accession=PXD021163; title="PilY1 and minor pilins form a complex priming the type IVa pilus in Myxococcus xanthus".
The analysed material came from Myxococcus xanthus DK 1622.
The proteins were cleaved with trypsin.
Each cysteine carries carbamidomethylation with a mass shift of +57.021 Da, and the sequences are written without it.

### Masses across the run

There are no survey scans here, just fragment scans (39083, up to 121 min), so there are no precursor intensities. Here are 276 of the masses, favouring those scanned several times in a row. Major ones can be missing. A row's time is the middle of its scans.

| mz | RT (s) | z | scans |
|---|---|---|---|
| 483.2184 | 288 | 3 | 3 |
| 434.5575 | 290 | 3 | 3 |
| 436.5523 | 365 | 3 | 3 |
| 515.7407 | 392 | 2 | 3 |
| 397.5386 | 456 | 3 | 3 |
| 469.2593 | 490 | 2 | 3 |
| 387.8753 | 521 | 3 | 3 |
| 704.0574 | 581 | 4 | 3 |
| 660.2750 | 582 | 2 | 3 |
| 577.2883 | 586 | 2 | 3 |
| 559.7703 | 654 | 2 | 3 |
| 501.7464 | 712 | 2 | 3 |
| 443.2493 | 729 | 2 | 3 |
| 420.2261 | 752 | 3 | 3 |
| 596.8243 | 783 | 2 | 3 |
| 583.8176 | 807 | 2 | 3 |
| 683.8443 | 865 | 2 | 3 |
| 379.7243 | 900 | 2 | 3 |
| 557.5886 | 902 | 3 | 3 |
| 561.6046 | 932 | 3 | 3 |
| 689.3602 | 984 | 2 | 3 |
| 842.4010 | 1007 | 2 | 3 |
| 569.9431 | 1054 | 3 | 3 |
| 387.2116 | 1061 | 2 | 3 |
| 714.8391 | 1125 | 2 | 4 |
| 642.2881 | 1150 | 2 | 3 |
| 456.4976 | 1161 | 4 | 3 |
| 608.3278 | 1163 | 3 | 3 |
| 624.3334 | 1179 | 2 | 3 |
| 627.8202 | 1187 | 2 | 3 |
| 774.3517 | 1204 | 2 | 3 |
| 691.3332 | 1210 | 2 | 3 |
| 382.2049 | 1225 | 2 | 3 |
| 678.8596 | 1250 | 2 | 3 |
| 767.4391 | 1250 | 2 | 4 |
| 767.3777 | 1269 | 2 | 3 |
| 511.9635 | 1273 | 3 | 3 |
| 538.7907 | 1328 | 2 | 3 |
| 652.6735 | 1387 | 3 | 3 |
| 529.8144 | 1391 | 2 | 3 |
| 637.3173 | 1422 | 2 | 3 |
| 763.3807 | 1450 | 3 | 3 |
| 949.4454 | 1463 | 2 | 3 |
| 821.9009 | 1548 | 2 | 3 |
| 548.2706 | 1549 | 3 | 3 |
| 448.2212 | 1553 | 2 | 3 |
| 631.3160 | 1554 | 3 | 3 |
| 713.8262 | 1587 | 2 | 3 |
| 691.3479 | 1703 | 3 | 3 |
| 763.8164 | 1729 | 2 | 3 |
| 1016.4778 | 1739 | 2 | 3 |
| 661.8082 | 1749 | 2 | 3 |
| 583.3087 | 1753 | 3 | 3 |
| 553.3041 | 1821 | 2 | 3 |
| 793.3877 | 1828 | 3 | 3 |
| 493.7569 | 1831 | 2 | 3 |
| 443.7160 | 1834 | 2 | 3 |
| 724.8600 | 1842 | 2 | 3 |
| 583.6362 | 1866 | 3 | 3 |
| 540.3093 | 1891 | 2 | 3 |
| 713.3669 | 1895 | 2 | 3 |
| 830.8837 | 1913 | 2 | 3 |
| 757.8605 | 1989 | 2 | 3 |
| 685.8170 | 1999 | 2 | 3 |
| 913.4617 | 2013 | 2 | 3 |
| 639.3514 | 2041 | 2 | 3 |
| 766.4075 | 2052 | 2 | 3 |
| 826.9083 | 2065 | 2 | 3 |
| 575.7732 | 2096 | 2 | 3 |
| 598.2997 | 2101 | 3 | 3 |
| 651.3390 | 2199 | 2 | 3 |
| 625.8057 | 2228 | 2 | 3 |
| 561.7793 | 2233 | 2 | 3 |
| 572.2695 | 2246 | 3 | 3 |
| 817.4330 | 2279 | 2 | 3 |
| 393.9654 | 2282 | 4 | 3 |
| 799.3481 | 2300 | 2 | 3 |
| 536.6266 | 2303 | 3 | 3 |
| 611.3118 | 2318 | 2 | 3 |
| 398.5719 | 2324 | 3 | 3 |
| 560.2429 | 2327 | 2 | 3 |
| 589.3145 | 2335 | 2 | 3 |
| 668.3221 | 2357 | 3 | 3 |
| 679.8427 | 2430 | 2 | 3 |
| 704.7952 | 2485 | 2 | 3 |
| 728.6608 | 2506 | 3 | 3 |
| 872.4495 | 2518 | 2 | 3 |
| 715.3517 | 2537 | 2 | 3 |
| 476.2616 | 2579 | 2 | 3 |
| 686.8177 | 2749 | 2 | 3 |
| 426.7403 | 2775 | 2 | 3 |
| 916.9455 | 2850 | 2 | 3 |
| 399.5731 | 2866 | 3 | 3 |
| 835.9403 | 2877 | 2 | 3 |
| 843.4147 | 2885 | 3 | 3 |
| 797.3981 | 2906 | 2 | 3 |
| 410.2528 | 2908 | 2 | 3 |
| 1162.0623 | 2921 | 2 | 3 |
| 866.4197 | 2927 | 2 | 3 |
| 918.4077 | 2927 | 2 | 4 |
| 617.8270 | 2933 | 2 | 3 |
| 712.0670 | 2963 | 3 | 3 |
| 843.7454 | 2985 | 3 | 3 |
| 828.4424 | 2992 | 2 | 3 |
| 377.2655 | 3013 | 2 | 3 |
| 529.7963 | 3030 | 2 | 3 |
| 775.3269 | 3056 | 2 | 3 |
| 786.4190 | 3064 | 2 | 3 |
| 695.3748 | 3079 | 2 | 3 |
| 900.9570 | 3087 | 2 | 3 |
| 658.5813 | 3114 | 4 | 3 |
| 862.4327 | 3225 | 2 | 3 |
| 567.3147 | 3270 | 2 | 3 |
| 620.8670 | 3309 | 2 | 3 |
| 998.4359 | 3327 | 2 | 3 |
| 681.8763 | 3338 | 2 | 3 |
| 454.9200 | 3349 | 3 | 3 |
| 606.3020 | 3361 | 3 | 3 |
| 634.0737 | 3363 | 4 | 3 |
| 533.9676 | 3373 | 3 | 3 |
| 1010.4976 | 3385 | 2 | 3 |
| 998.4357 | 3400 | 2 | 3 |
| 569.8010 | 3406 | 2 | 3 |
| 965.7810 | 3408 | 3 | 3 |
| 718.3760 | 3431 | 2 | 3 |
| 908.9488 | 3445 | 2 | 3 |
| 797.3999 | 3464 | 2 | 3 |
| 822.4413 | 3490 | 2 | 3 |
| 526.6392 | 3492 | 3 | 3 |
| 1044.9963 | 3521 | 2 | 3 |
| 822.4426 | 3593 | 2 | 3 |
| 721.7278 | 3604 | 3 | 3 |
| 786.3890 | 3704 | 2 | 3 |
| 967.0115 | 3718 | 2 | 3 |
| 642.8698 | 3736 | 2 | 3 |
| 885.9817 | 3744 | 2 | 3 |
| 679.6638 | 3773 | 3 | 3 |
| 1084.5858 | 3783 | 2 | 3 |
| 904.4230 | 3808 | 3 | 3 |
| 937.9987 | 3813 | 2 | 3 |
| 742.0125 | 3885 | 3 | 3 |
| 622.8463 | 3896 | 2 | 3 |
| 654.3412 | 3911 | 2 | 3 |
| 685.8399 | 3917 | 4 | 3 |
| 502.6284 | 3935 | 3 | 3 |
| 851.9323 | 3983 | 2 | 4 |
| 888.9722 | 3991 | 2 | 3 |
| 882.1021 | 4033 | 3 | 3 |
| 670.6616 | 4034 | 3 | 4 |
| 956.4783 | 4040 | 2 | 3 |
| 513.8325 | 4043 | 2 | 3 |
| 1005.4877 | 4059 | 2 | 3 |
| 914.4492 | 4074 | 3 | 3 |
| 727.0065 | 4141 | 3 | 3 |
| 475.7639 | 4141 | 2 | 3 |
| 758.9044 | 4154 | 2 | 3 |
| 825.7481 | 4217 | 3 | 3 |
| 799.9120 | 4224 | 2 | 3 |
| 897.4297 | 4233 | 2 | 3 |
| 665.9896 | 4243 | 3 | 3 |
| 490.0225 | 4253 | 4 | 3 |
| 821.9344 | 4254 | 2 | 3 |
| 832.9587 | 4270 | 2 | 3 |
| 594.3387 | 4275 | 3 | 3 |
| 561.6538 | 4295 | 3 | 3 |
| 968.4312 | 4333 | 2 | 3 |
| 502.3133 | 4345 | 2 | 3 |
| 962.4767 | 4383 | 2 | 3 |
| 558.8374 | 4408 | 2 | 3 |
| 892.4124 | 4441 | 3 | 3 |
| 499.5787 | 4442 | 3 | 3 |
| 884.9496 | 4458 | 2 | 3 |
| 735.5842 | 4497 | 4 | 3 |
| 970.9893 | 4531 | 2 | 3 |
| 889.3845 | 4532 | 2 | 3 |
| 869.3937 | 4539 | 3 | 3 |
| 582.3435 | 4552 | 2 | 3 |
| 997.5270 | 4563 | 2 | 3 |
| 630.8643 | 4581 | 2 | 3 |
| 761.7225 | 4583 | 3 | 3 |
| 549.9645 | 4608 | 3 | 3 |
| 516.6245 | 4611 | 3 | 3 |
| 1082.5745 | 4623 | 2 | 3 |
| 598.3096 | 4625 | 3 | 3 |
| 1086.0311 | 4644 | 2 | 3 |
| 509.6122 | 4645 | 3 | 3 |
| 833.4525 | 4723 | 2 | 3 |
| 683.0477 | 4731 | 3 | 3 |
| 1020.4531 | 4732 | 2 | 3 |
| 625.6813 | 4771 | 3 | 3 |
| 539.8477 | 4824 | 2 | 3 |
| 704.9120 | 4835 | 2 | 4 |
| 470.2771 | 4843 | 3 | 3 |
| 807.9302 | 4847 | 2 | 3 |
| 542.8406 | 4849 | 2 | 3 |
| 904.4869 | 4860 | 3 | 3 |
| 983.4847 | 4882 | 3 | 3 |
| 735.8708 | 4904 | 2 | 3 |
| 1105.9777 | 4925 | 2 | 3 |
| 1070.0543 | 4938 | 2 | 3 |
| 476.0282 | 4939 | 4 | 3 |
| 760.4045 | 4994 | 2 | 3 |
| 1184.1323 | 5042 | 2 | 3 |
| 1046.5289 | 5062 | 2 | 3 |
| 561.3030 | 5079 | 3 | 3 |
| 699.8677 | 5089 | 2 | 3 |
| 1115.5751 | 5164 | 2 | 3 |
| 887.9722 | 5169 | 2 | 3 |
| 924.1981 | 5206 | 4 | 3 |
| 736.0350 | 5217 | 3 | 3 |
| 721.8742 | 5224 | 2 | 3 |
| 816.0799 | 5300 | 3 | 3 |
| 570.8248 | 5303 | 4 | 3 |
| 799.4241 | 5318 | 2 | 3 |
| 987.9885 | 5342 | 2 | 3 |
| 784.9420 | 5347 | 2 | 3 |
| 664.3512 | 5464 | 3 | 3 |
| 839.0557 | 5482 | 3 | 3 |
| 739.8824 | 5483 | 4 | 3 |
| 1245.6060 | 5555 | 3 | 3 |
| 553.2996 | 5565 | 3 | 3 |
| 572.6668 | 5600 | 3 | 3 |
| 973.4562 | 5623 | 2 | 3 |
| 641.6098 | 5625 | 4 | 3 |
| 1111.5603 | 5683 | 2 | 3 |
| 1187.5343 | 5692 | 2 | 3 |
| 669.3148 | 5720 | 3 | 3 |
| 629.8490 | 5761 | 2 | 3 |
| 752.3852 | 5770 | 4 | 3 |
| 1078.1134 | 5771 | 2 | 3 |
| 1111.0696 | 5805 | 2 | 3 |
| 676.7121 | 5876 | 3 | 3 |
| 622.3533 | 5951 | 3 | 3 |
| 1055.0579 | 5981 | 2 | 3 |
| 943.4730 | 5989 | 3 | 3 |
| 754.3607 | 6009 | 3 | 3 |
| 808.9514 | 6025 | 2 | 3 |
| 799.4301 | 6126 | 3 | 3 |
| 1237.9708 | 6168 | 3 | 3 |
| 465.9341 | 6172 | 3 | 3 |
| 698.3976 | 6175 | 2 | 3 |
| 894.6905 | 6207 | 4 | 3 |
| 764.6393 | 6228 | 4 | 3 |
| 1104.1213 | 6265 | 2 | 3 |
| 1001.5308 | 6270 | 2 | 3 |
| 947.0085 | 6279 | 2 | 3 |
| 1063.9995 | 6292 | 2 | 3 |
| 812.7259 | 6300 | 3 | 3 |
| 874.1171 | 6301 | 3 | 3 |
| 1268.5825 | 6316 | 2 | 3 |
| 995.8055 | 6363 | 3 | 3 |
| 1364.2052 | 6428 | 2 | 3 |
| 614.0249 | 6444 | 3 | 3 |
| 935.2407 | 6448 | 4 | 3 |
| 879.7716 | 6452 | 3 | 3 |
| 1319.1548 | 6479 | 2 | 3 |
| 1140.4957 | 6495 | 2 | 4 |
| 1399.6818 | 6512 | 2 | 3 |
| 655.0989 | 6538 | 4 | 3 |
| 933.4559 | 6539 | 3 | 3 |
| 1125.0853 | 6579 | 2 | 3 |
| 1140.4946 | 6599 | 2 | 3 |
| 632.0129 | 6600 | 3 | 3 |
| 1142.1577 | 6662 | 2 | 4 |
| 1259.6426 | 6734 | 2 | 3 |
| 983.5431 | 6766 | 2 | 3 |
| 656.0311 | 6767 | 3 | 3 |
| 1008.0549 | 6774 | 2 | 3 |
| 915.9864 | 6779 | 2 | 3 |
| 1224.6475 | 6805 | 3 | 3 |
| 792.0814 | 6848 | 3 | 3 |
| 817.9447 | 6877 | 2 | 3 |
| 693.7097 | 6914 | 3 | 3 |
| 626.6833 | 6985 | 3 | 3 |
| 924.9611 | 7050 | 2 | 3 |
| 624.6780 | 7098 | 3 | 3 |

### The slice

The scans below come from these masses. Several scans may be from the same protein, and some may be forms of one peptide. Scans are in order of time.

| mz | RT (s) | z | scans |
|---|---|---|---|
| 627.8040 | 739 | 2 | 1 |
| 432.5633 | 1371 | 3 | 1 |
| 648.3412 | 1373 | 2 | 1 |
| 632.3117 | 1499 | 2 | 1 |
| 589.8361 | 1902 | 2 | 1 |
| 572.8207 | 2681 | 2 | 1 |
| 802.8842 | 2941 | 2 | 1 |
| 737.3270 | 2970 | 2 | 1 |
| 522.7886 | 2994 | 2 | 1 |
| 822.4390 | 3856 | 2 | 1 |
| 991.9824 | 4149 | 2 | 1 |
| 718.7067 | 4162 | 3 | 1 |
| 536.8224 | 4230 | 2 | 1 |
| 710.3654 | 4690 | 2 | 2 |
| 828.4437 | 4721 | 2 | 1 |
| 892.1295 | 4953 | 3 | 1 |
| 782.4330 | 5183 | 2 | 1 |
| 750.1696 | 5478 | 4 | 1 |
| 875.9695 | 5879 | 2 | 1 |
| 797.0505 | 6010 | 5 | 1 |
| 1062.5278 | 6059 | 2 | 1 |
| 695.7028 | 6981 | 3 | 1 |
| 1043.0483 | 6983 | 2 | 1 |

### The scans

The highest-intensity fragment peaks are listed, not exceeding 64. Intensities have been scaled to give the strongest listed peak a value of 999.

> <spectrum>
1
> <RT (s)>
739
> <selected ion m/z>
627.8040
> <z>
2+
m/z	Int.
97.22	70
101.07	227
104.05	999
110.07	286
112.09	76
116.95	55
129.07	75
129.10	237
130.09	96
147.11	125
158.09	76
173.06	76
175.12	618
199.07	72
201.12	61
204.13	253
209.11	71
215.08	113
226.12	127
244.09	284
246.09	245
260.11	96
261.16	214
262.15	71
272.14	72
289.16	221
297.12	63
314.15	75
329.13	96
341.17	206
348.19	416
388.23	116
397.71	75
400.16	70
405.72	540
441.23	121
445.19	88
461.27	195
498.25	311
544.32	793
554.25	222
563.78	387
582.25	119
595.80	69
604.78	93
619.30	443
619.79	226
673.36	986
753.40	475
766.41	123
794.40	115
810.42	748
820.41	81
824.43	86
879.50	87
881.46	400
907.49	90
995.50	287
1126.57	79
Fragment matches:
mz,ion
175.12,y(1)+ +R
289.16,y(2)+ +N
388.23,y(3)+ +V
544.32,y(5)+ +GV
673.36,y(6)+ +E
810.42,y(7)+ +H
405.72,y(7)++
881.46,y(8)+ +A
441.23,y(8)++
995.50,y(9)+ +N
498.25,y(9)++
563.78,y(10)++ +M
129.07,b(2)+ +GA
260.11,b(3)+ +M
445.19,b(5)+ +NA
582.25,b(6)+ +H
158.09,y(1)-NH3+
272.14,y(2)-NH3+
101.07,a(2)+
554.25,a(6)+
619.30,parent-NH3++
209.11,int(AH)
246.09,int(MN)
104.05,imm M
110.07,imm H
112.09,imm R-NH3
Candidate: GAMNAHEGVVNR (very high, 99%)
Protein: Non-ribosomal peptide synthetase/polyketide synthase (MXAN_3779, Q1D5W2)

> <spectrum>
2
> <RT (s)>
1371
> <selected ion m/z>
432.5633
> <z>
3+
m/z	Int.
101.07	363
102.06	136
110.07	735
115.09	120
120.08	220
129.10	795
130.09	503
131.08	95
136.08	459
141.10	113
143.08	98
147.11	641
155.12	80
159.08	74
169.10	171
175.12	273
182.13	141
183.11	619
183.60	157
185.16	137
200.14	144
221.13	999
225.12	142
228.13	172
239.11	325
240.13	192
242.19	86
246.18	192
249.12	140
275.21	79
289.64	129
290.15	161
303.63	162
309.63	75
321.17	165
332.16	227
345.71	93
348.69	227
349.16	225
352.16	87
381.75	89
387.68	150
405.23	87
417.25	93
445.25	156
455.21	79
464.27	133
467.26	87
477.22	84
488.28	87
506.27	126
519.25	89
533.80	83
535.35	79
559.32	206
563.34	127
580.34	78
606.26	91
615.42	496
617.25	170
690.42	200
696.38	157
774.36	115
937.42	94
Fragment matches:
mz,ion
147.11,y(1)+ +K
246.18,y(2)+ +V
690.42,y(6)+
345.71,y(6)++
349.16,b(4)+
477.22,b(5)+ +Q
239.11,b(5)++
606.26,b(6)+ +E
303.63,b(6)++
352.16,b(7)++ +P
774.36,b(8)+ +A
387.68,b(8)++
937.42,b(9)+ +Y
129.10,y(1)-H2O+
130.09,y(1)-NH3+
321.17,a(4)+
332.16,int(PAY)
445.25,int(PAYL)
101.07,imm Q
102.06,imm E
110.07,imm H
136.08,imm Y
Candidate: PGGHQEPAYLVK (very high, 99%)
Protein: Non-ribosomal peptide synthetase/polyketide synthase (MXAN_3779, Q1D5W2)

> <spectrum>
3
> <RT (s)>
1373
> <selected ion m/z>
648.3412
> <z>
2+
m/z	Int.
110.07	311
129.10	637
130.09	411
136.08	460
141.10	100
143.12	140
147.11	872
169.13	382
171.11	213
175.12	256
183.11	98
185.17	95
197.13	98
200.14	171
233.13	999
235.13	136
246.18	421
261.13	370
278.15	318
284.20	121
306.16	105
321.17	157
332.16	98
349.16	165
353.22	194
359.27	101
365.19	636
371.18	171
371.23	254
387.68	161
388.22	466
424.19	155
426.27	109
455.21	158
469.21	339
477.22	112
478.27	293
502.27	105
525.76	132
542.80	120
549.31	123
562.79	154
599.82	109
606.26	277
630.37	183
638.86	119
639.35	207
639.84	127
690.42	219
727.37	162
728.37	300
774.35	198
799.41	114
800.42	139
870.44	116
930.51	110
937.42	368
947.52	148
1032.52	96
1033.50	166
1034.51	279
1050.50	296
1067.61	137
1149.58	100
The same neutral mass as scan 2, in a different charge state and at about the same time. Recurring here: scan 2's b(5)+, b(6)+, b(8)+, b(8)++, b(9)+, y(1)+, y(2)+ and y(6)+.
Fragment matches:
mz,ion
147.11,y(1)+ +K
246.18,y(2)+ +V
359.27,y(3)+ +L
690.42,y(6)+ +PAY
947.52,y(8)+ +QE
542.80,y(9)++ +H
599.82,y(11)++ +GG
349.16,b(4)+
477.22,b(5)+ +Q
606.26,b(6)+ +E
774.35,b(8)+ +PA
387.68,b(8)++
937.42,b(9)+ +Y
469.21,b(9)++
1050.50,b(10)+ +L
525.76,b(10)++
1149.58,b(11)+ +V
129.10,y(1)-H2O+
130.09,y(1)-NH3+
562.79,y(10)-NH3++
321.17,a(4)+
332.16,int(PAY)
110.07,imm H
136.08,imm Y
Candidate: PGGHQEPAYLVK (very high, 99%)
Protein: Non-ribosomal peptide synthetase/polyketide synthase (MXAN_3779, Q1D5W2)

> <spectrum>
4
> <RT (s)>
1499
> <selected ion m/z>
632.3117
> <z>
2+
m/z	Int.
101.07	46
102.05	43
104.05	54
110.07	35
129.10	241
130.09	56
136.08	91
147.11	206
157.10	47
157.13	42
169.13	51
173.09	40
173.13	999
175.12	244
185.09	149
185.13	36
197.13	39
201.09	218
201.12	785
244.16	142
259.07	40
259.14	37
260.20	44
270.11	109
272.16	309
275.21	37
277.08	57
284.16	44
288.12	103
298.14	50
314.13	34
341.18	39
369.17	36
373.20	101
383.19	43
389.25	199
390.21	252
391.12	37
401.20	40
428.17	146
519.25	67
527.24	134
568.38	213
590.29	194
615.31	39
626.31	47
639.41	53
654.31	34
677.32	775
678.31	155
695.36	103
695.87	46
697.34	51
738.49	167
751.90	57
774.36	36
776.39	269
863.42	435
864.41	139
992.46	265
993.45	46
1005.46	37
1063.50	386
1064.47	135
Fragment matches:
mz,ion
175.12,y(1)+ +R
390.21,y(4)+ +GTG
519.25,y(5)+ +E
590.29,y(6)+ +A
677.32,y(7)+ +S
776.39,y(8)+ +V
863.42,y(9)+ +S
992.46,y(10)+ +E
1063.50,y(11)+ +A
201.12,b(2)+ +SL
272.16,b(3)+ +A
401.20,b(4)+ +E
383.19,b(4)-H2O+
173.13,a(2)+
244.16,a(3)+
157.13,int(LA-CO)
173.09,int(AE-CO)
185.13,int(LA)
201.09,int(AE)
288.12,int(AES)
102.05,imm E
Candidate: SLAESVSAEGTGR (very high, 99%)
Protein: Non-ribosomal peptide synthetase/polyketide synthase (MXAN_3779, Q1D5W2)

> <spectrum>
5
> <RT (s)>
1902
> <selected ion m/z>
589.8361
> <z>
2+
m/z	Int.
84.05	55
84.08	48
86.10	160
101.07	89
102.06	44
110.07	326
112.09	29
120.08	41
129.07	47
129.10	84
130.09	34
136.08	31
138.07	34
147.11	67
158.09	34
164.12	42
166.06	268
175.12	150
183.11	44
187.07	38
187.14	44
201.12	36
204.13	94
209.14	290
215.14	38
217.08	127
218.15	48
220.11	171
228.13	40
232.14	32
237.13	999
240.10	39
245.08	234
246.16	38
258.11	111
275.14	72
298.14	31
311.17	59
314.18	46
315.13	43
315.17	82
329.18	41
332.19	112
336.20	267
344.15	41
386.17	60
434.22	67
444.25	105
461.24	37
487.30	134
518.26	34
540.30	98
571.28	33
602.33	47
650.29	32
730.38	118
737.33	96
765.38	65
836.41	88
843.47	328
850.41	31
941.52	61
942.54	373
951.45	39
Fragment matches:
mz,ion
175.12,y(1)+ +R
232.14,y(2)+ +G
487.30,y(5)+ +AAL
602.33,y(6)+ +D
730.38,y(7)+ +Q
843.47,y(8)+ +L
942.54,y(9)+ +V
540.30,y(10)++ +H
237.13,b(2)+ +VH
336.20,b(3)+ +V
158.09,y(1)-NH3+
209.14,a(2)+
187.07,int(DA)
258.11,int(DAA)
315.13,int(QDA)
386.17,int(QDAA)
84.05,imm Q-NH3
86.10,imm L/I
101.07,imm Q
110.07,imm H
112.09,imm R-NH3
Candidate: VHVLQDAALGR (very high, 99%)
Protein: Non-ribosomal peptide synthetase/polyketide synthase (MXAN_3779, Q1D5W2)
Likely interfering peptide: DEVASSFPEAK (2+, m/z 590.28): y(1)+ 147.11, y(2)+ 218.15, b(2)+ 245.08, b(3)+ 344.15, y(4)+ 444.25, y(7)+ 765.38, y(8)+ 836.41

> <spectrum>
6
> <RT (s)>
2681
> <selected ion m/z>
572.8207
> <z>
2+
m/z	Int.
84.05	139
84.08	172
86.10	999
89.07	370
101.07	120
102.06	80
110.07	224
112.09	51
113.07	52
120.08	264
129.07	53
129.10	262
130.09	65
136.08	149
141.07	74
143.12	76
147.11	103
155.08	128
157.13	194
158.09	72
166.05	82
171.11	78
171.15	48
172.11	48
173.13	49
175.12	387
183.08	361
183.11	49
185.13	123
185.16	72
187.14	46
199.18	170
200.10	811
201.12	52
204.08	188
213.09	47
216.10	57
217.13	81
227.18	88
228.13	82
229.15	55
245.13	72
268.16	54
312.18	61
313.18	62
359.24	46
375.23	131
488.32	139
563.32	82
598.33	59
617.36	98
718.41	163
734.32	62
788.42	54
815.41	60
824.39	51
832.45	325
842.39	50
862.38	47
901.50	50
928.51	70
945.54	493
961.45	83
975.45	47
Fragment matches:
mz,ion
175.12,y(1)+ +R
375.23,y(3)+ +SL
488.32,y(4)+ +I
617.36,y(5)+ +E
718.41,y(6)+ +T
832.45,y(7)+ +N
945.54,y(8)+ +L
200.10,b(2)+ +AQ
313.18,b(3)+ +L
158.09,y(1)-NH3+
928.51,y(8)-NH3+
183.08,b(2)-NH3+
172.11,a(2)+
173.13,int(IS-CO)
183.11,int(IS-H2O)
201.12,int(IS)
216.10,int(NT)
228.13,int(LN)
84.05,imm E-H2O
86.10,imm L/I
101.07,imm Q
102.06,imm E
112.09,imm R-NH3
Candidate: AQLNTEISLR (very high, 99%)
Protein: Non-ribosomal peptide synthetase/polyketide synthase (MXAN_3779, Q1D5W2)

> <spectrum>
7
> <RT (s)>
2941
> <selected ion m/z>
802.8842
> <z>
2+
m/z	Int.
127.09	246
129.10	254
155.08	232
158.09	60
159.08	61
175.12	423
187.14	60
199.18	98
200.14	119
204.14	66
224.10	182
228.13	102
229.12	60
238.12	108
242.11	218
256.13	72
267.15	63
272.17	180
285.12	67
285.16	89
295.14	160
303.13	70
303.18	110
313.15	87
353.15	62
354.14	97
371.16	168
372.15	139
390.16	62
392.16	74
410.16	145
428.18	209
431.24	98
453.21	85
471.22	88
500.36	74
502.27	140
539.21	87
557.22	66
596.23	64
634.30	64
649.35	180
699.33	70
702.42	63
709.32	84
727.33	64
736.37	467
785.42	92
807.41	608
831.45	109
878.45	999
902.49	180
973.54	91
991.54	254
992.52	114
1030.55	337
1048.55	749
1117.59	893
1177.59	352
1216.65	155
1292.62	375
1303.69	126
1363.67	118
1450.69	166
Fragment matches:
mz,ion
175.12,y(1)+ +R
303.18,y(2)+ +Q
431.24,y(3)+ +Q
502.27,y(4)+ +A
649.35,y(5)+ +F
736.37,y(6)+ +S
807.41,y(7)+ +A
878.45,y(8)+ +A
991.54,y(9)+ +L
1048.55,y(10)+ +G
1177.59,y(11)+ +E
1292.62,y(12)+ +D
1363.67,y(13)+ +A
1450.69,y(14)+ +S
155.08,b(2)+ +GP
242.11,b(3)+ +S
313.15,b(4)+ +A
428.18,b(5)+ +D
557.22,b(6)+ +E
727.33,b(8)+ +GL
158.09,y(1)-NH3+
973.54,y(9)-H2O+
1030.55,y(10)-H2O+
224.10,b(3)-H2O+
295.14,b(4)-H2O+
410.16,b(5)-H2O+
539.21,b(6)-H2O+
596.23,b(7)-H2O+
709.32,b(8)-H2O+
127.09,a(2)+
699.33,a(8)+
159.08,int(SA)
238.12,int(PSA-H2O)
256.13,int(PSA)
371.16,int(PSAD)
Candidate: GPSADEGLAASFAQQR (very high, 99%)
Protein: Non-ribosomal peptide synthetase/polyketide synthase (MXAN_3779, Q1D5W2)

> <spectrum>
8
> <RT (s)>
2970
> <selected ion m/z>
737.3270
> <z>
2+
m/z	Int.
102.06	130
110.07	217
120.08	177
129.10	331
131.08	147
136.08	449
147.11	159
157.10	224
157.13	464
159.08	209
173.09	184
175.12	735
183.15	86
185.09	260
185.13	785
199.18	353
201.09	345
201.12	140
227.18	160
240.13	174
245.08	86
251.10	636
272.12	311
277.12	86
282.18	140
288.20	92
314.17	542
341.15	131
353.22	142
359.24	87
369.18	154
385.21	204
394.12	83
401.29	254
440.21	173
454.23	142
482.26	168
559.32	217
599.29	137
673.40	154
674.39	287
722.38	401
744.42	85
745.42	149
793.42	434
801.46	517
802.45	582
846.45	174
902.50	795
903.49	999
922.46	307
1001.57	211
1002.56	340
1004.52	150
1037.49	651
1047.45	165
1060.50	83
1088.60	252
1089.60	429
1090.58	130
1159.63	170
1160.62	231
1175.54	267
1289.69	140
Fragment matches:
mz,ion
175.12,y(1)+ +R
1037.49,y(9)+
251.10,b(2)+ +YS
102.06,imm E
120.08,imm F
136.08,imm Y
Candidate: YSADLFDAETADR (very low, 35%); or none of these (moderate, 65%)
Protein: Non-ribosomal peptide synthetase/polyketide synthase (MXAN_3779, Q1D5W2), if the peptide is right
Likely interfering peptide: IAEASVTGAGTNLIR (2+, m/z 736.91): b(2)+ 185.13, y(2)+ 288.20, b(3)+ 314.17, b(4)+ 385.21, y(3)+ 401.29, y(6)+ 673.40, y(8)+ 801.46, y(9)+ 902.50, y(11)+ 1088.60

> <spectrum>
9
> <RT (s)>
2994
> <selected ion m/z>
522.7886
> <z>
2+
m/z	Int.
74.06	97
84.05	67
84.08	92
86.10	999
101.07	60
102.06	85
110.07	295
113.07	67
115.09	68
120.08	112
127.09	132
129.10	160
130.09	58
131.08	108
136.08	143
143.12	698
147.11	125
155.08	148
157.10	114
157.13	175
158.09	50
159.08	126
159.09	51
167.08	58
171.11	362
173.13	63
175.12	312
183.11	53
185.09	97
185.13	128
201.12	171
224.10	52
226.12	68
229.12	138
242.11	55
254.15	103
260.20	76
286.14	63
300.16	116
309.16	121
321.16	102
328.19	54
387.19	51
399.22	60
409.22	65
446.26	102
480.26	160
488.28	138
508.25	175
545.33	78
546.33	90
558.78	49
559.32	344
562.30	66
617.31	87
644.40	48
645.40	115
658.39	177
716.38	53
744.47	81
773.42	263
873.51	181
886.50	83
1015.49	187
Fragment matches:
mz,ion
175.12,y(1)+ +R
488.28,y(4)+ +ALE
559.32,y(5)+ +A
658.39,y(6)+ +V
773.42,y(7)+ +D
886.50,y(8)+ +L
159.08,b(2)+ +GT
387.19,b(4)+ +LD
158.09,y(1)-NH3+
254.15,b(3)-H2O+
131.08,a(2)+
286.14,int(DVA)
328.19,int(LDV)
74.06,imm T
84.05,imm E-H2O
86.10,imm L/I
102.06,imm E
Candidate: GTLDVAALER (very high, 99%)
Protein: Non-ribosomal peptide synthetase/polyketide synthase (MXAN_3779, Q1D5W2)
Likely interfering peptide: AVEVVVGELK (2+, m/z 521.81): y(1)+ 147.11, b(2)+ 171.11, y(2)+ 260.20, b(3)+ 300.16, b(4)+ 399.22, y(4)+ 446.26, y(5)+ 545.33, y(6)+ 644.40

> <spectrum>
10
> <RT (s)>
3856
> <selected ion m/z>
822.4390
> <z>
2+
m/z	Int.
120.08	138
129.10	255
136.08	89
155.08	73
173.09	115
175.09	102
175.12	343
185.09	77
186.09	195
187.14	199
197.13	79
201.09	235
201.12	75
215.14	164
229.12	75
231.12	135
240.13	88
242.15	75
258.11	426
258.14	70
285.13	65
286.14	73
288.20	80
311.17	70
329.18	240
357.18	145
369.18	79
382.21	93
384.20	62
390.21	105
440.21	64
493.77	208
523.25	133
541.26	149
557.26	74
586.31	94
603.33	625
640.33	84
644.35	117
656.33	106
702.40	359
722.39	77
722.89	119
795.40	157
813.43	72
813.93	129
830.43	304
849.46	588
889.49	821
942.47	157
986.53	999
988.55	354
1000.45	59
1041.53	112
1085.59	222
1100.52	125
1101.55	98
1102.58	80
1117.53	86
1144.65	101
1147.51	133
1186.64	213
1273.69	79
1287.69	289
Fragment matches:
mz,ion
175.12,y(1)+ +R
288.20,y(2)+ +L
603.33,y(5)+ +PSM
702.40,y(6)+ +V
849.46,y(7)+ +F
986.53,y(8)+ +H
493.77,y(8)++
1085.59,y(9)+ +V
1186.64,y(10)+ +T
1287.69,y(11)+ +T
644.35,y(11)++
722.39,y(13)++ +GV
201.09,b(2)+ +AE
258.11,b(3)+ +G
357.18,b(4)+ +V
795.40,b(8)+
942.47,b(9)+ +F
1041.53,b(10)+ +V
586.31,y(5)-NH3+
440.21,b(5)-H2O+
541.26,b(6)-H2O+
640.33,b(7)-H2O+
173.09,a(2)+
329.18,a(4)+
813.43,parent-H2O++
185.09,int(PS)
197.13,int(VP)
201.12,int(VT)
240.13,int(GVT-H2O)
258.14,int(GVT)
285.13,int(HF)
286.14,int(EGV)
384.20,int(VHF)
120.08,imm F
722.89,y(13)++ isotope
813.93,parent-H2O++ isotope
Candidate: AEGVTTVHFVPSMLR (high, 90%)
Protein: Non-ribosomal peptide synthetase/polyketide synthase (MXAN_3779, Q1D5W2)

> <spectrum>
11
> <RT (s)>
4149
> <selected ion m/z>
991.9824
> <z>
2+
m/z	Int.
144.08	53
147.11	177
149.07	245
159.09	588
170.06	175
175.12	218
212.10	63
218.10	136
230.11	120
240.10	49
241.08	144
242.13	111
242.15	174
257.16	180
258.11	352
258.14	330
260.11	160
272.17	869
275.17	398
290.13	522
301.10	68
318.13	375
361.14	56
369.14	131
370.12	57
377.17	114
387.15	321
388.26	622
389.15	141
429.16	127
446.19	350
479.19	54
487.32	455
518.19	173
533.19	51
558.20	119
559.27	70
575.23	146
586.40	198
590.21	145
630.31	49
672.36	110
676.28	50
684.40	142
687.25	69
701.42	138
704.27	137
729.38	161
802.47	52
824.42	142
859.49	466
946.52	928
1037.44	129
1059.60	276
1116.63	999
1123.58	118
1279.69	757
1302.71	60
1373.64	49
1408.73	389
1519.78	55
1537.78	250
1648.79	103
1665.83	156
Fragment matches:
mz,ion
147.11,y(1)+ +K
275.17,y(2)+ +Q
388.26,y(3)+ +L
487.32,y(4)+ +V
586.40,y(5)+ +V
701.42,y(6)+ +D
802.47,y(7)+ +T
859.49,y(8)+ +G
946.52,y(9)+ +S
1059.60,y(10)+ +L
1116.63,y(11)+ +G
1279.69,y(12)+ +Y
1408.73,y(13)+ +E
1537.78,y(14)+ +E
1665.83,y(15)+ +Q
318.13,b(2)+ +WM
446.19,b(3)+ +Q
575.23,b(4)+ +E
704.27,b(5)+ +E
1037.44,b(8)+ +YGL
257.16,y(2)-H2O+
258.14,y(2)-NH3+
1519.78,y(14)-H2O+
1648.79,y(15)-NH3+
824.42,y(15)-H2O++
429.16,b(3)-NH3+
558.20,b(4)-NH3+
687.25,b(5)-NH3+
290.13,a(2)+
230.11,int(QE-CO)
240.10,int(QE-H2O)
242.15,int(LQ)
258.11,int(QE)
260.11,int(MQ)
361.14,int(SGTD)
369.14,int(QEE-H2O)
387.15,int(QEE)
389.15,int(MQE)
518.19,int(MQEE)
159.09,imm W
Candidate: WMQEEYGLSGTDVVLQK (very high, 99%)
Protein: Non-ribosomal peptide synthetase/polyketide synthase (MXAN_3779, Q1D5W2)

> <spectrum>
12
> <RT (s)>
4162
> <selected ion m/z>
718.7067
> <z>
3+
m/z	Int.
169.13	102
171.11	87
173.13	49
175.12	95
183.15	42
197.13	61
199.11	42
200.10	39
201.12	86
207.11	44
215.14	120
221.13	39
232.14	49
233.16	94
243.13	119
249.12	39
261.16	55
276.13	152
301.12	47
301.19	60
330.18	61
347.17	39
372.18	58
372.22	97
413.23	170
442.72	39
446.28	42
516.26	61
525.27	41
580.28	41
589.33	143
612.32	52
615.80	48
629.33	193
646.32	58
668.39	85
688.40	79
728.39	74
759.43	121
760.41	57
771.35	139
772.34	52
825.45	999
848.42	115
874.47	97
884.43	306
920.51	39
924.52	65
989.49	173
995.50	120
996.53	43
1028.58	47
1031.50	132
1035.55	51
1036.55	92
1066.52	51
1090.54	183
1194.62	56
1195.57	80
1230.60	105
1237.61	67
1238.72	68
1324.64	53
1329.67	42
Fragment matches:
mz,ion
301.19,y(3)+ +GPK
372.22,y(4)+ +A
629.33,y(7)+ +GAE
728.39,y(8)+ +V
825.45,y(9)+ +P
413.23,y(9)++
924.52,y(10)+ +V
771.35,b(7)+
884.43,b(8)+ +I
442.72,b(8)++
1031.50,b(9)+ +F
516.26,b(9)++
580.28,b(10)++ +Q
1230.60,b(11)+ +A
615.80,b(11)++
1329.67,b(12)+ +V
995.50,b(20)-H2O++
169.13,int(VP-CO)
171.11,int(AV)
197.13,int(VP)
200.10,int(QA)
233.16,int(IF-CO)
261.16,int(IF)
276.13,int(FQ)
347.17,int(FQA)
525.27,int(PVGAEA)
Candidate: KPEDSVDIFQAVPVGAEAGPK (very high, 99%)
Protein: Non-ribosomal peptide synthetase/polyketide synthase (MXAN_3779, Q1D5W2)
Likely interfering peptide: LSFTDDAVTELAR (2+, m/z 719.36): y(1)+ 175.12, b(2)+ 201.12, y(5)+ 589.33, y(6)+ 688.40, y(8)+ 874.47, y(9)+ 989.49, y(10)+ 1090.54, y(11)+ 1237.61, y(12)+ 1324.64

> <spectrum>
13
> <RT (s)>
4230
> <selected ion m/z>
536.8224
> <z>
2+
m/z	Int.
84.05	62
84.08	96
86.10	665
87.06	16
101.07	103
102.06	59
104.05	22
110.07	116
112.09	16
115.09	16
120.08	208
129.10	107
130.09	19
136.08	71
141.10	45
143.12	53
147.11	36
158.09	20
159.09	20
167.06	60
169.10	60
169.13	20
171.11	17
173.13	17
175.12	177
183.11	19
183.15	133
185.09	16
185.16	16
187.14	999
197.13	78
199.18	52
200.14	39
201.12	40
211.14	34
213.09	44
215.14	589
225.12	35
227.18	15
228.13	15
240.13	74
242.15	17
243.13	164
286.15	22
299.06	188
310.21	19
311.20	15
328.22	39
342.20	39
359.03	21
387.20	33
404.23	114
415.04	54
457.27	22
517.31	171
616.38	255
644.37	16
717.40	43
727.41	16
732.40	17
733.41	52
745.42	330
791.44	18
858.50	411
Fragment matches:
mz,ion
175.12,y(1)+ +R
404.23,y(3)+ +TQ
517.31,y(4)+ +L
616.38,y(5)+ +V
745.42,y(6)+ +E
858.50,y(7)+ +L
215.14,b(2)+ +TL
328.22,b(3)+ +L
457.27,b(4)+ +E
158.09,y(1)-NH3+
286.15,y(2)-NH3+
387.20,y(3)-NH3+
727.41,y(6)-H2O+
197.13,b(2)-H2O+
310.21,b(3)-H2O+
187.14,a(2)+
199.18,int(LL-CO)
225.12,int(LE-H2O)
227.18,int(LL)
243.13,int(LE)
342.20,int(LEV)
84.05,imm E-H2O
86.10,imm L/I
101.07,imm Q
102.06,imm E
112.09,imm R-NH3
Candidate: TLLEVLTQR (very high, 99%)
Protein: Non-ribosomal peptide synthetase/polyketide synthase (MXAN_3779, Q1D5W2)

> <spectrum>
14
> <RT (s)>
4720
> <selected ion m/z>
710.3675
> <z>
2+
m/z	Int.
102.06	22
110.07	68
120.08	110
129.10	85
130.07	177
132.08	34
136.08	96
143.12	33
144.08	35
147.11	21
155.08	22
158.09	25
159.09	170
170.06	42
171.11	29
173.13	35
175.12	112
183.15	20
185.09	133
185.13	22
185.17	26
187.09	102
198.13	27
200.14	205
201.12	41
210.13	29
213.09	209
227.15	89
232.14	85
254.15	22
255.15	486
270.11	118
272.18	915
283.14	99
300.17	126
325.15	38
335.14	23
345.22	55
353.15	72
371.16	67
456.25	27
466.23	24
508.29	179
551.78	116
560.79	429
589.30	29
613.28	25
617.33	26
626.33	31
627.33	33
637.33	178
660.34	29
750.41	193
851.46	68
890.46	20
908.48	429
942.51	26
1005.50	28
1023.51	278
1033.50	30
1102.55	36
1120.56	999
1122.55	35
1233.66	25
Fragment matches:
mz,ion
175.12,y(1)+ +R
232.14,y(2)+ +G
345.22,y(3)+ +L
508.29,y(4)+ +Y
637.33,y(5)+ +E
750.41,y(6)+ +L
851.46,y(7)+ +T
908.48,y(8)+ +G
1023.51,y(9)+ +D
1120.56,y(10)+ +P
560.79,y(10)++
1233.66,y(11)+ +L
617.33,y(11)++
300.17,b(2)+ +WL
158.09,y(1)-NH3+
1005.50,y(9)-H2O+
1102.55,y(10)-H2O+
551.78,y(10)-H2O++
272.18,a(2)+
143.12,int(LG-CO)
171.11,int(LG)
185.09,int(PD-CO)
213.09,int(PD)
270.11,int(PDG)
371.16,int(PDGT)
613.28,int(PDGTLE)
102.06,imm E
136.08,imm Y
159.09,imm W
Candidate: WLPDGTLEYLGR (very high, 99%)
Protein: Non-ribosomal peptide synthetase/polyketide synthase (MXAN_3779, Q1D5W2)

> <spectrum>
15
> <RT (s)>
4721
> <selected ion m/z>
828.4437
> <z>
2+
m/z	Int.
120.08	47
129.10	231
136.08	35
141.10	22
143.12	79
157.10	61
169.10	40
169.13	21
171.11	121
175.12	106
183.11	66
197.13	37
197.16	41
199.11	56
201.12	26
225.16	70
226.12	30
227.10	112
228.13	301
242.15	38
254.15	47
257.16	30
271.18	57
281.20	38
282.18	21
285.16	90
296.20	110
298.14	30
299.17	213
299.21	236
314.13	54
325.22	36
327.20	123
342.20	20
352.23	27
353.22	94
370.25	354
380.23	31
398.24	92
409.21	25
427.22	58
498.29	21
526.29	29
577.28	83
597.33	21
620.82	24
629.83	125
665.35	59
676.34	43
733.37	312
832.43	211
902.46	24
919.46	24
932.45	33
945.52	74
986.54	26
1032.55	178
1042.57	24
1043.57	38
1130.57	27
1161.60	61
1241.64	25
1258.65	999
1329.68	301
Fragment matches:
mz,ion
175.12,y(1)+ +R
577.28,y(4)+ +CLE
676.34,y(5)+ +V
733.37,y(6)+ +G
832.43,y(7)+ +V
945.52,y(8)+ +L
1032.55,y(9)+ +S
1161.60,y(10)+ +E
1258.65,y(11)+ +P
629.83,y(11)++
1329.68,y(12)+ +A
665.35,y(12)++
171.11,b(2)+ +GL
228.13,b(3)+ +G
327.20,b(4)+ +V
398.24,b(5)+ +A
620.82,y(11)-H2O++
380.23,b(5)-H2O+
143.12,a(2)+
299.21,a(4)+
370.25,a(5)+
129.10,int(GV-CO)
141.10,int(AP-CO)
157.10,int(GV)
169.10,int(AP)
183.11,int(SL-H2O)
199.11,int(PE-CO)
201.12,int(SL)
227.10,int(PE)
298.14,int(APE)
314.13,int(PES)
427.22,int(PESL)
526.29,int(PESLV)
Candidate: GLGVAPESLVGVCLER (very high, 99%)
Protein: Non-ribosomal peptide synthetase/polyketide synthase (MXAN_3779, Q1D5W2)

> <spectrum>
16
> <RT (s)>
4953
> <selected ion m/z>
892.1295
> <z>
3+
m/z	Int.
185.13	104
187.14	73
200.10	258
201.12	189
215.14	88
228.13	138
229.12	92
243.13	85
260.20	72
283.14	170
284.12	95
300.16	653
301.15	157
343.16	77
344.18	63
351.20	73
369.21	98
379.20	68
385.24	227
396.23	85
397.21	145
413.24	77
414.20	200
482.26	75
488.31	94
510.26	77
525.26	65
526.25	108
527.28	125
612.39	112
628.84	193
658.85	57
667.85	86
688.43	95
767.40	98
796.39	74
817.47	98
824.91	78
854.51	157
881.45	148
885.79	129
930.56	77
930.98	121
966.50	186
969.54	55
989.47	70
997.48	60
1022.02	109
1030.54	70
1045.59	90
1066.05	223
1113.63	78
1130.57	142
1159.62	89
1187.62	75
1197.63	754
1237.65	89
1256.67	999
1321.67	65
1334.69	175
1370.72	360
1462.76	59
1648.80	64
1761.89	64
Fragment matches:
mz,ion
612.39,y(6)+
854.51,y(8)+ +LE
969.54,y(9)+ +D
1197.63,y(11)+ +PM
1334.69,y(12)+ +H
667.85,y(12)++
1462.76,y(13)+ +Q
767.40,y(14)++ +A
1648.80,y(15)+ +D
824.91,y(15)++
1761.89,y(16)+ +L
881.45,y(16)++
930.98,y(17)++ +V
966.50,y(18)++ +A
1030.54,y(19)++ +Q
1066.05,y(20)++ +A
1130.57,y(21)++ +E
1237.65,y(23)++ +TL
200.10,b(2)+ +QA
301.15,b(3)+ +T
658.85,y(12)-H2O++
1022.02,y(19)-NH3++
283.14,b(3)-H2O+
284.12,b(3)-NH3+
396.23,b(4)-H2O+
397.21,b(4)-NH3+
525.26,b(5)-H2O+
526.25,b(5)-NH3+
796.39,b(8)-NH3+
1321.67,b(13)-H2O+
885.79,parent-H2O+++
187.14,int(TL-CO)
201.12,int(LD-CO)
215.14,int(TL)
229.12,int(LD)
243.13,int(LE)
300.16,int(LDA)
344.18,int(TLE)
Candidate: QATLEAQAVLDAQHPMDLEAGPLVR via the M+1 peak (very high, 99%)
Protein: Non-ribosomal peptide synthetase/polyketide synthase (MXAN_3779, Q1D5W2)

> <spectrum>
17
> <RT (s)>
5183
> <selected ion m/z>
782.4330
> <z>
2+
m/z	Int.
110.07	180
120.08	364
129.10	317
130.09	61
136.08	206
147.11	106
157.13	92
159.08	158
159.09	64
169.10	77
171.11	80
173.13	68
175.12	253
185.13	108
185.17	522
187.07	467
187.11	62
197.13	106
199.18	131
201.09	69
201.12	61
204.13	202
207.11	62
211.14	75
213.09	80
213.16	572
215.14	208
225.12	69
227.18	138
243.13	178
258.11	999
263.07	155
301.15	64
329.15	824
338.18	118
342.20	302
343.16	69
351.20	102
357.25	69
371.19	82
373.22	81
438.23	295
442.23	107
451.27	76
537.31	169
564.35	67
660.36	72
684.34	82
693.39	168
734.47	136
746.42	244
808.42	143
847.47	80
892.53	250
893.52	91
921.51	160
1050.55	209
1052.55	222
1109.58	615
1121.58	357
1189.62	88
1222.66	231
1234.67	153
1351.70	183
Fragment matches:
mz,ion
175.12,y(1)+ +R
338.18,y(2)+ +Y
451.27,y(3)+ +L
564.35,y(4)+ +L
734.47,y(6)+ +GL
892.53,y(8)+ +GT
1052.55,y(9)+ +C
1109.58,y(10)+ +G
1222.66,y(11)+ +L
1351.70,y(12)+ +E
213.16,b(2)+ +VL
342.20,b(3)+ +E
185.17,a(2)+
136.08,imm Y
Candidate: VLELGCGTGLLLYR (very high, 99%)
Protein: Non-ribosomal peptide synthetase/polyketide synthase (MXAN_3779, Q1D5W2)
Likely interfering peptide: DAAAIAEIDGVVSFGK (2+, m/z 781.91): y(1)+ 147.11, b(2)+ 187.07, y(2)+ 204.13, b(3)+ 258.11, b(4)+ 329.15, y(3)+ 351.20, y(4)+ 438.23, b(5)+ 442.23, y(5)+ 537.31, y(7)+ 693.39, y(8)+ 808.42, y(9)+ 921.51, y(10)+ 1050.55, y(11)+ 1121.58, y(12)+ 1234.67

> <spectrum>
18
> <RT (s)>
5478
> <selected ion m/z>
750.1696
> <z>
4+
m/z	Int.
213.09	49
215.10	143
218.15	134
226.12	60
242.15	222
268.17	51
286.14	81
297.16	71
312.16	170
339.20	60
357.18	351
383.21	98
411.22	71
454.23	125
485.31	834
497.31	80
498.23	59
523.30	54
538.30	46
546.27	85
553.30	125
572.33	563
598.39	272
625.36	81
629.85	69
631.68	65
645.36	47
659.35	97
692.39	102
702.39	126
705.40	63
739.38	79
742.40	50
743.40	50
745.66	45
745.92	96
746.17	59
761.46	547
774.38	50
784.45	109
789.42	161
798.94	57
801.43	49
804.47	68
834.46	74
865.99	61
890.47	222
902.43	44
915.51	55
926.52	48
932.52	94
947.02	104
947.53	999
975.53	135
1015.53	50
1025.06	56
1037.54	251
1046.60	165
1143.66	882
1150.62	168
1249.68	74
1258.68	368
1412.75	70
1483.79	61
Fragment matches:
mz,ion
645.36,y(6)+
702.39,y(7)+ +G
789.42,y(8)+ +S
890.47,y(9)+ +T
1037.54,y(10)+ +F
1150.62,y(11)+ +I
1249.68,y(12)+ +V
1412.75,y(13)+ +Y
1483.79,y(14)+ +A
742.40,y(14)++
798.94,y(15)++ +L
834.46,y(16)++ +A
947.02,y(18)++ +PQ
631.68,y(18)+++
975.53,y(19)++ +G
1025.06,y(20)++ +V
226.12,b(2)+ +QP
705.40,b(7)-NH3+
804.47,b(8)-NH3+
932.52,b(9)-NH3+
692.39,b(14)-H2O++
784.45,b(16)-H2O++
865.99,b(17)-H2O++
915.51,b(18)-H2O++
745.66,parent-H2O++++
745.92,parent-NH3++++
268.17,int(PAV)
297.16,int(PQA)
746.17,parent-NH3++++ isotope
Candidate: QPVTKPAVQVGPQALAYVIFTSGSTGRPK (very high, 99%)
Protein: Non-ribosomal peptide synthetase/polyketide synthase (MXAN_3779, Q1D5W2)

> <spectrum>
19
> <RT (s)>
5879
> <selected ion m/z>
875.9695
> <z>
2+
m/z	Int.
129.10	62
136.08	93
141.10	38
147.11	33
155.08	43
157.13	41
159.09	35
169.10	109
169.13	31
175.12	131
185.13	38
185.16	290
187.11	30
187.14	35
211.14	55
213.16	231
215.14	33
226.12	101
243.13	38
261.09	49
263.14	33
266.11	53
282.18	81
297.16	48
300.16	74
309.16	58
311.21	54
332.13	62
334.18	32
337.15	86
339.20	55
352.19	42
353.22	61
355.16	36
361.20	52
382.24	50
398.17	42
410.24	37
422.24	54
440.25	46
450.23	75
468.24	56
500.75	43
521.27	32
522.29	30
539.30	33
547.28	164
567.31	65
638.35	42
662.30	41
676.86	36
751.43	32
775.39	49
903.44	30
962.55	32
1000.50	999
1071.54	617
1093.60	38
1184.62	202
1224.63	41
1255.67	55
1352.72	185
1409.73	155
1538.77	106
Fragment matches:
mz,ion
175.12,y(1)+ +R
361.20,y(2)+ +W
547.28,y(3)+ +W
662.30,y(4)+ +D
775.39,y(5)+ +L
903.44,y(6)+ +Q
1000.50,y(7)+ +P
500.75,y(7)++
1071.54,y(8)+ +A
1184.62,y(9)+ +L
1255.67,y(10)+ +A
1352.72,y(11)+ +P
676.86,y(11)++
1409.73,y(12)+ +G
1538.77,y(13)+ +E
213.16,b(2)+ +VL
567.31,b(6)+
751.43,b(8)+ +LA
185.16,a(2)+
141.10,int(PA-CO)
155.08,int(GP)
157.13,int(AL-CO)
169.10,int(PA)
185.13,int(AL)
215.14,int(LE-CO)
226.12,int(PQ)
243.13,int(LE)
282.18,int(PAL)
297.16,int(APQ)
300.16,int(LEG)
339.20,int(PQL)
353.22,int(PALA)
355.16,int(EGPA)
410.24,int(LAPQ)
159.09,imm W
Candidate: VLEGPALAPQLDWWR (very high, 99%)
Protein: Non-ribosomal peptide synthetase/polyketide synthase (MXAN_3779, Q1D5W2)

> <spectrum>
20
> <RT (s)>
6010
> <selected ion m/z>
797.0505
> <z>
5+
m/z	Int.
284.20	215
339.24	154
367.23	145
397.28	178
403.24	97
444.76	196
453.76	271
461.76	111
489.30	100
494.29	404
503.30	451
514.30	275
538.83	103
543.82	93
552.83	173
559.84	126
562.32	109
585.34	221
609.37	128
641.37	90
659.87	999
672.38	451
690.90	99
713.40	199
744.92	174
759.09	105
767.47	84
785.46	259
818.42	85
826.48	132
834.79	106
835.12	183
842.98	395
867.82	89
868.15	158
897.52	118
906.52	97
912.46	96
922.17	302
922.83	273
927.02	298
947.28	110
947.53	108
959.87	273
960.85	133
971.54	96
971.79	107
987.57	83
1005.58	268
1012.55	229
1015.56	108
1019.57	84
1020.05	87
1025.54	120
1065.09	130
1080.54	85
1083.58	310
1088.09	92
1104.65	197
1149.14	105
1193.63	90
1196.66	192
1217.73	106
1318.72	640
Fragment matches:
mz,ion
672.38,y(7)+
785.46,y(8)+ +I
461.76,y(9)++ +H
1318.72,y(13)+
659.87,y(13)++
744.92,y(15)++ +GI
842.98,y(17)++ +PV
562.32,y(17)+++
927.02,y(19)++ +PA
1019.57,y(21)++ +GQ
1088.09,y(22)++ +H
834.79,y(25)+++ +LDV
867.82,y(26)+++ +V
922.17,y(27)+++ +Y
959.87,y(28)+++ +L
367.23,b(4)+
1005.58,b(10)+
503.30,b(10)++
1104.65,b(11)+ +V
552.83,b(11)++
1217.73,b(12)+ +L
609.37,b(12)++
690.90,b(13)++ +Y
1065.09,b(20)++
1149.14,b(22)++ +PA
987.57,b(10)-H2O+
494.29,b(10)-H2O++
543.82,b(11)-H2O++
339.24,a(4)+
835.12,y(25)+++ isotope
868.15,y(26)+++ isotope
Candidate: VPIGRPVANTVLYVLDVHGQPAPVGIPGELHIGGVQVGR (high, 90%)
Protein: Non-ribosomal peptide synthetase/polyketide synthase (MXAN_3779, Q1D5W2)

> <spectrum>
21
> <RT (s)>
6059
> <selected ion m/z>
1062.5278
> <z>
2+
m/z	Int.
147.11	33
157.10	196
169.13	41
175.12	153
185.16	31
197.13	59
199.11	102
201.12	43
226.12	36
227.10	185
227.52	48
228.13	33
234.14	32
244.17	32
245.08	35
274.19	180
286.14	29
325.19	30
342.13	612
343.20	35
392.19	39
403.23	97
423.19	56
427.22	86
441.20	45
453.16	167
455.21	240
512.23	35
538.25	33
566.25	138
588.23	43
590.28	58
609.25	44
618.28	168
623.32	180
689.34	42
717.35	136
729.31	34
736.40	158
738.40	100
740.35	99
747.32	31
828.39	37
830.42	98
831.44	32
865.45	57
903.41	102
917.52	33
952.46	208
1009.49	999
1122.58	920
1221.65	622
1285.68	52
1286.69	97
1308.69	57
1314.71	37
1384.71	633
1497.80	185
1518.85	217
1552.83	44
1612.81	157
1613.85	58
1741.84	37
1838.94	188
Fragment matches:
mz,ion
175.12,y(1)+ +R
274.19,y(2)+ +V
403.23,y(3)+ +E
623.32,y(5)+ +GY
736.40,y(6)+ +L
865.45,y(7)+ +E
952.46,y(8)+ +S
1009.49,y(9)+ +G
1122.58,y(10)+ +L
1221.65,y(11)+ +V
1384.71,y(12)+ +Y
1497.80,y(13)+ +L
1612.81,y(14)+ +D
1741.84,y(15)+ +E
1838.94,y(16)+ +P
157.10,b(2)+ +GV
286.14,b(3)+ +E
512.23,b(5)+ +PE
740.35,b(7)+ +DL
903.41,b(8)+ +Y
609.25,b(6)-H2O+
199.11,int(EP-CO)
227.10,int(EP)
245.08,int(ED)
342.13,int(PED)
455.21,int(VEPE)
618.28,int(PEDLY)
717.35,int(PEDLYV)
Candidate: GVEPEDLYVLGSELGYEVR (very high, 99%)
Protein: Non-ribosomal peptide synthetase/polyketide synthase (MXAN_3779, Q1D5W2)

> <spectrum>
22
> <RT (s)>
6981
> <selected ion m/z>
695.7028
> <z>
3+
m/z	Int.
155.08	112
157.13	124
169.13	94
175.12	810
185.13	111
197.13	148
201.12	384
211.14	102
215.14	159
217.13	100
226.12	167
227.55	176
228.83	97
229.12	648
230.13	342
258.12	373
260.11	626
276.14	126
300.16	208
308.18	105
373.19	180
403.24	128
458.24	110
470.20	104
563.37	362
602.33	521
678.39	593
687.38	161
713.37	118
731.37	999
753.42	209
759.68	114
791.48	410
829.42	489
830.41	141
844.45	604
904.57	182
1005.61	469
Fragment matches:
mz,ion
175.12,y(1)+ +R
602.33,y(5)+
731.37,y(6)+ +E
844.45,y(7)+ +I
229.12,b(2)+ +VE
300.16,b(3)+ +A
201.12,a(2)+
197.13,int(TL-H2O)
215.14,int(TL)
Candidate: VEAPPFGTLTDLIEAQVER (high, 90%)
Protein: Non-ribosomal peptide synthetase/polyketide synthase (MXAN_3779, Q1D5W2)

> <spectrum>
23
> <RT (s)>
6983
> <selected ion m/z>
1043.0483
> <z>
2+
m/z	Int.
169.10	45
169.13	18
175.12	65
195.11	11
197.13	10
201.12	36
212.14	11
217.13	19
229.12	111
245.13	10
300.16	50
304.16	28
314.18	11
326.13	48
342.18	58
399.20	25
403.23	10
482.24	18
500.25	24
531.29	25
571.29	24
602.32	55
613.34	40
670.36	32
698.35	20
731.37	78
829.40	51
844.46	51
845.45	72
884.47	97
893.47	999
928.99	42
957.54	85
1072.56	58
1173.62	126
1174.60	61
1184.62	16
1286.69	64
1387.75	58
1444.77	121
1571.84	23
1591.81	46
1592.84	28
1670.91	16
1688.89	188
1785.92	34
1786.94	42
The same neutral mass as scan 22, at another charge and at about the same time. Recurring here: scan 22's b(2)+, b(3)+, y(1)+, y(5)+, y(6)+ and y(7)+.
Fragment matches:
mz,ion
175.12,y(1)+ +R
304.16,y(2)+ +E
403.23,y(3)+ +V
531.29,y(4)+ +Q
602.32,y(5)+ +A
731.37,y(6)+ +E
844.46,y(7)+ +I
957.54,y(8)+ +L
1072.56,y(9)+ +D
1173.62,y(10)+ +T
1286.69,y(11)+ +L
1387.75,y(12)+ +T
1444.77,y(13)+ +G
1591.81,y(14)+ +F
1688.89,y(15)+ +P
1785.92,y(16)+ +P
893.47,y(16)++
928.99,y(17)++ +A
229.12,b(2)+ +VE
300.16,b(3)+ +A
698.35,b(7)+
884.47,y(16)-H2O++
201.12,a(2)+
169.10,int(AP)
195.11,int(PP)
217.13,int(PF-CO)
245.13,int(PF)
342.18,int(PPF)
399.20,int(PPFG)
500.25,int(PPFGT)
613.34,int(PPFGTL)
Candidate: VEAPPFGTLTDLIEAQVER (very high, 99%)
Protein: Non-ribosomal peptide synthetase/polyketide synthase (MXAN_3779, Q1D5W2)

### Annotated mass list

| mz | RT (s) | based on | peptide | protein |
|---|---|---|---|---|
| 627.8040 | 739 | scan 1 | GAMNAHEGVVNR | Non-ribosomal peptide synthetase/polyketide synthase (Q1D5W2) |
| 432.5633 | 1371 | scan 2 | PGGHQEPAYLVK | Non-ribosomal peptide synthetase/polyketide synthase (Q1D5W2) |
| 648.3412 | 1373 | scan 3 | PGGHQEPAYLVK | Non-ribosomal peptide synthetase/polyketide synthase (Q1D5W2) |
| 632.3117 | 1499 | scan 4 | SLAESVSAEGTGR | Non-ribosomal peptide synthetase/polyketide synthase (Q1D5W2) |
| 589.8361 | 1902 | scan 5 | VHVLQDAALGR | Non-ribosomal peptide synthetase/polyketide synthase (Q1D5W2) |
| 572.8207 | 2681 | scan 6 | AQLNTEISLR | Non-ribosomal peptide synthetase/polyketide synthase (Q1D5W2) |
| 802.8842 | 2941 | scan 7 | GPSADEGLAASFAQQR | Non-ribosomal peptide synthetase/polyketide synthase (Q1D5W2) |
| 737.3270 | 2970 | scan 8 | YSADLFDAETADR (only a guess) | Non-ribosomal peptide synthetase/polyketide synthase (Q1D5W2), if the peptide is right |
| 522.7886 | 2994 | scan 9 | GTLDVAALER | Non-ribosomal peptide synthetase/polyketide synthase (Q1D5W2) |
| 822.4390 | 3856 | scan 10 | AEGVTTVHFVPSMLR | Non-ribosomal peptide synthetase/polyketide synthase (Q1D5W2) |
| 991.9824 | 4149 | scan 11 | WMQEEYGLSGTDVVLQK | Non-ribosomal peptide synthetase/polyketide synthase (Q1D5W2) |
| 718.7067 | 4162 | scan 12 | KPEDSVDIFQAVPVGAEAGPK | Non-ribosomal peptide synthetase/polyketide synthase (Q1D5W2) |
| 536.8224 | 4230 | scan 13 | TLLEVLTQR | Non-ribosomal peptide synthetase/polyketide synthase (Q1D5W2) |
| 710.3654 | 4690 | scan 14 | WLPDGTLEYLGR | Non-ribosomal peptide synthetase/polyketide synthase (Q1D5W2) |
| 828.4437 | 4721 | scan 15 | GLGVAPESLVGVCLER | Non-ribosomal peptide synthetase/polyketide synthase (Q1D5W2) |
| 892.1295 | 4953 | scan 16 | QATLEAQAVLDAQHPMDLEAGPLVR via the M+1 peak | Non-ribosomal peptide synthetase/polyketide synthase (Q1D5W2) |
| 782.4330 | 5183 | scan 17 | VLELGCGTGLLLYR | Non-ribosomal peptide synthetase/polyketide synthase (Q1D5W2) |
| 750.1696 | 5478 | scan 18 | QPVTKPAVQVGPQALAYVIFTSGSTGRPK | Non-ribosomal peptide synthetase/polyketide synthase (Q1D5W2) |
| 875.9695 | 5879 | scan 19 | VLEGPALAPQLDWWR | Non-ribosomal peptide synthetase/polyketide synthase (Q1D5W2) |
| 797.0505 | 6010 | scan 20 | VPIGRPVANTVLYVLDVHGQPAPVGIPGELHIGGVQVGR | Non-ribosomal peptide synthetase/polyketide synthase (Q1D5W2) |
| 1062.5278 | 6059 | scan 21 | GVEPEDLYVLGSELGYEVR | Non-ribosomal peptide synthetase/polyketide synthase (Q1D5W2) |
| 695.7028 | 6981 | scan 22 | VEAPPFGTLTDLIEAQVER | Non-ribosomal peptide synthetase/polyketide synthase (Q1D5W2) |
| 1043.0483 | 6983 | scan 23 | VEAPPFGTLTDLIEAQVER | Non-ribosomal peptide synthetase/polyketide synthase (Q1D5W2) |

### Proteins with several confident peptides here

- Scans 1, 2, 3, 4, 5, 6, 7, 9, 10, 11, 12, 13, 14, 15, 16, 17, 18, 19, 20, 21, 22 and 23: 20 peptides of Non-ribosomal peptide synthetase/polyketide synthase (MXAN_3779, Q1D5W2). These scans cover residues 7-15, 346-356, 417-437, 671-683, 730-739, 788-812, 1150-1168, 1200-1215, 1287-1327, 1330-1346, 1373-1384, 1388-1402, 1471-1509, 1544-1555, 1678-1691, 1949-1967, 2123-2132, 2168-2183 and 2356-2370 of its 14274 residues. Scan 8 may belong here too.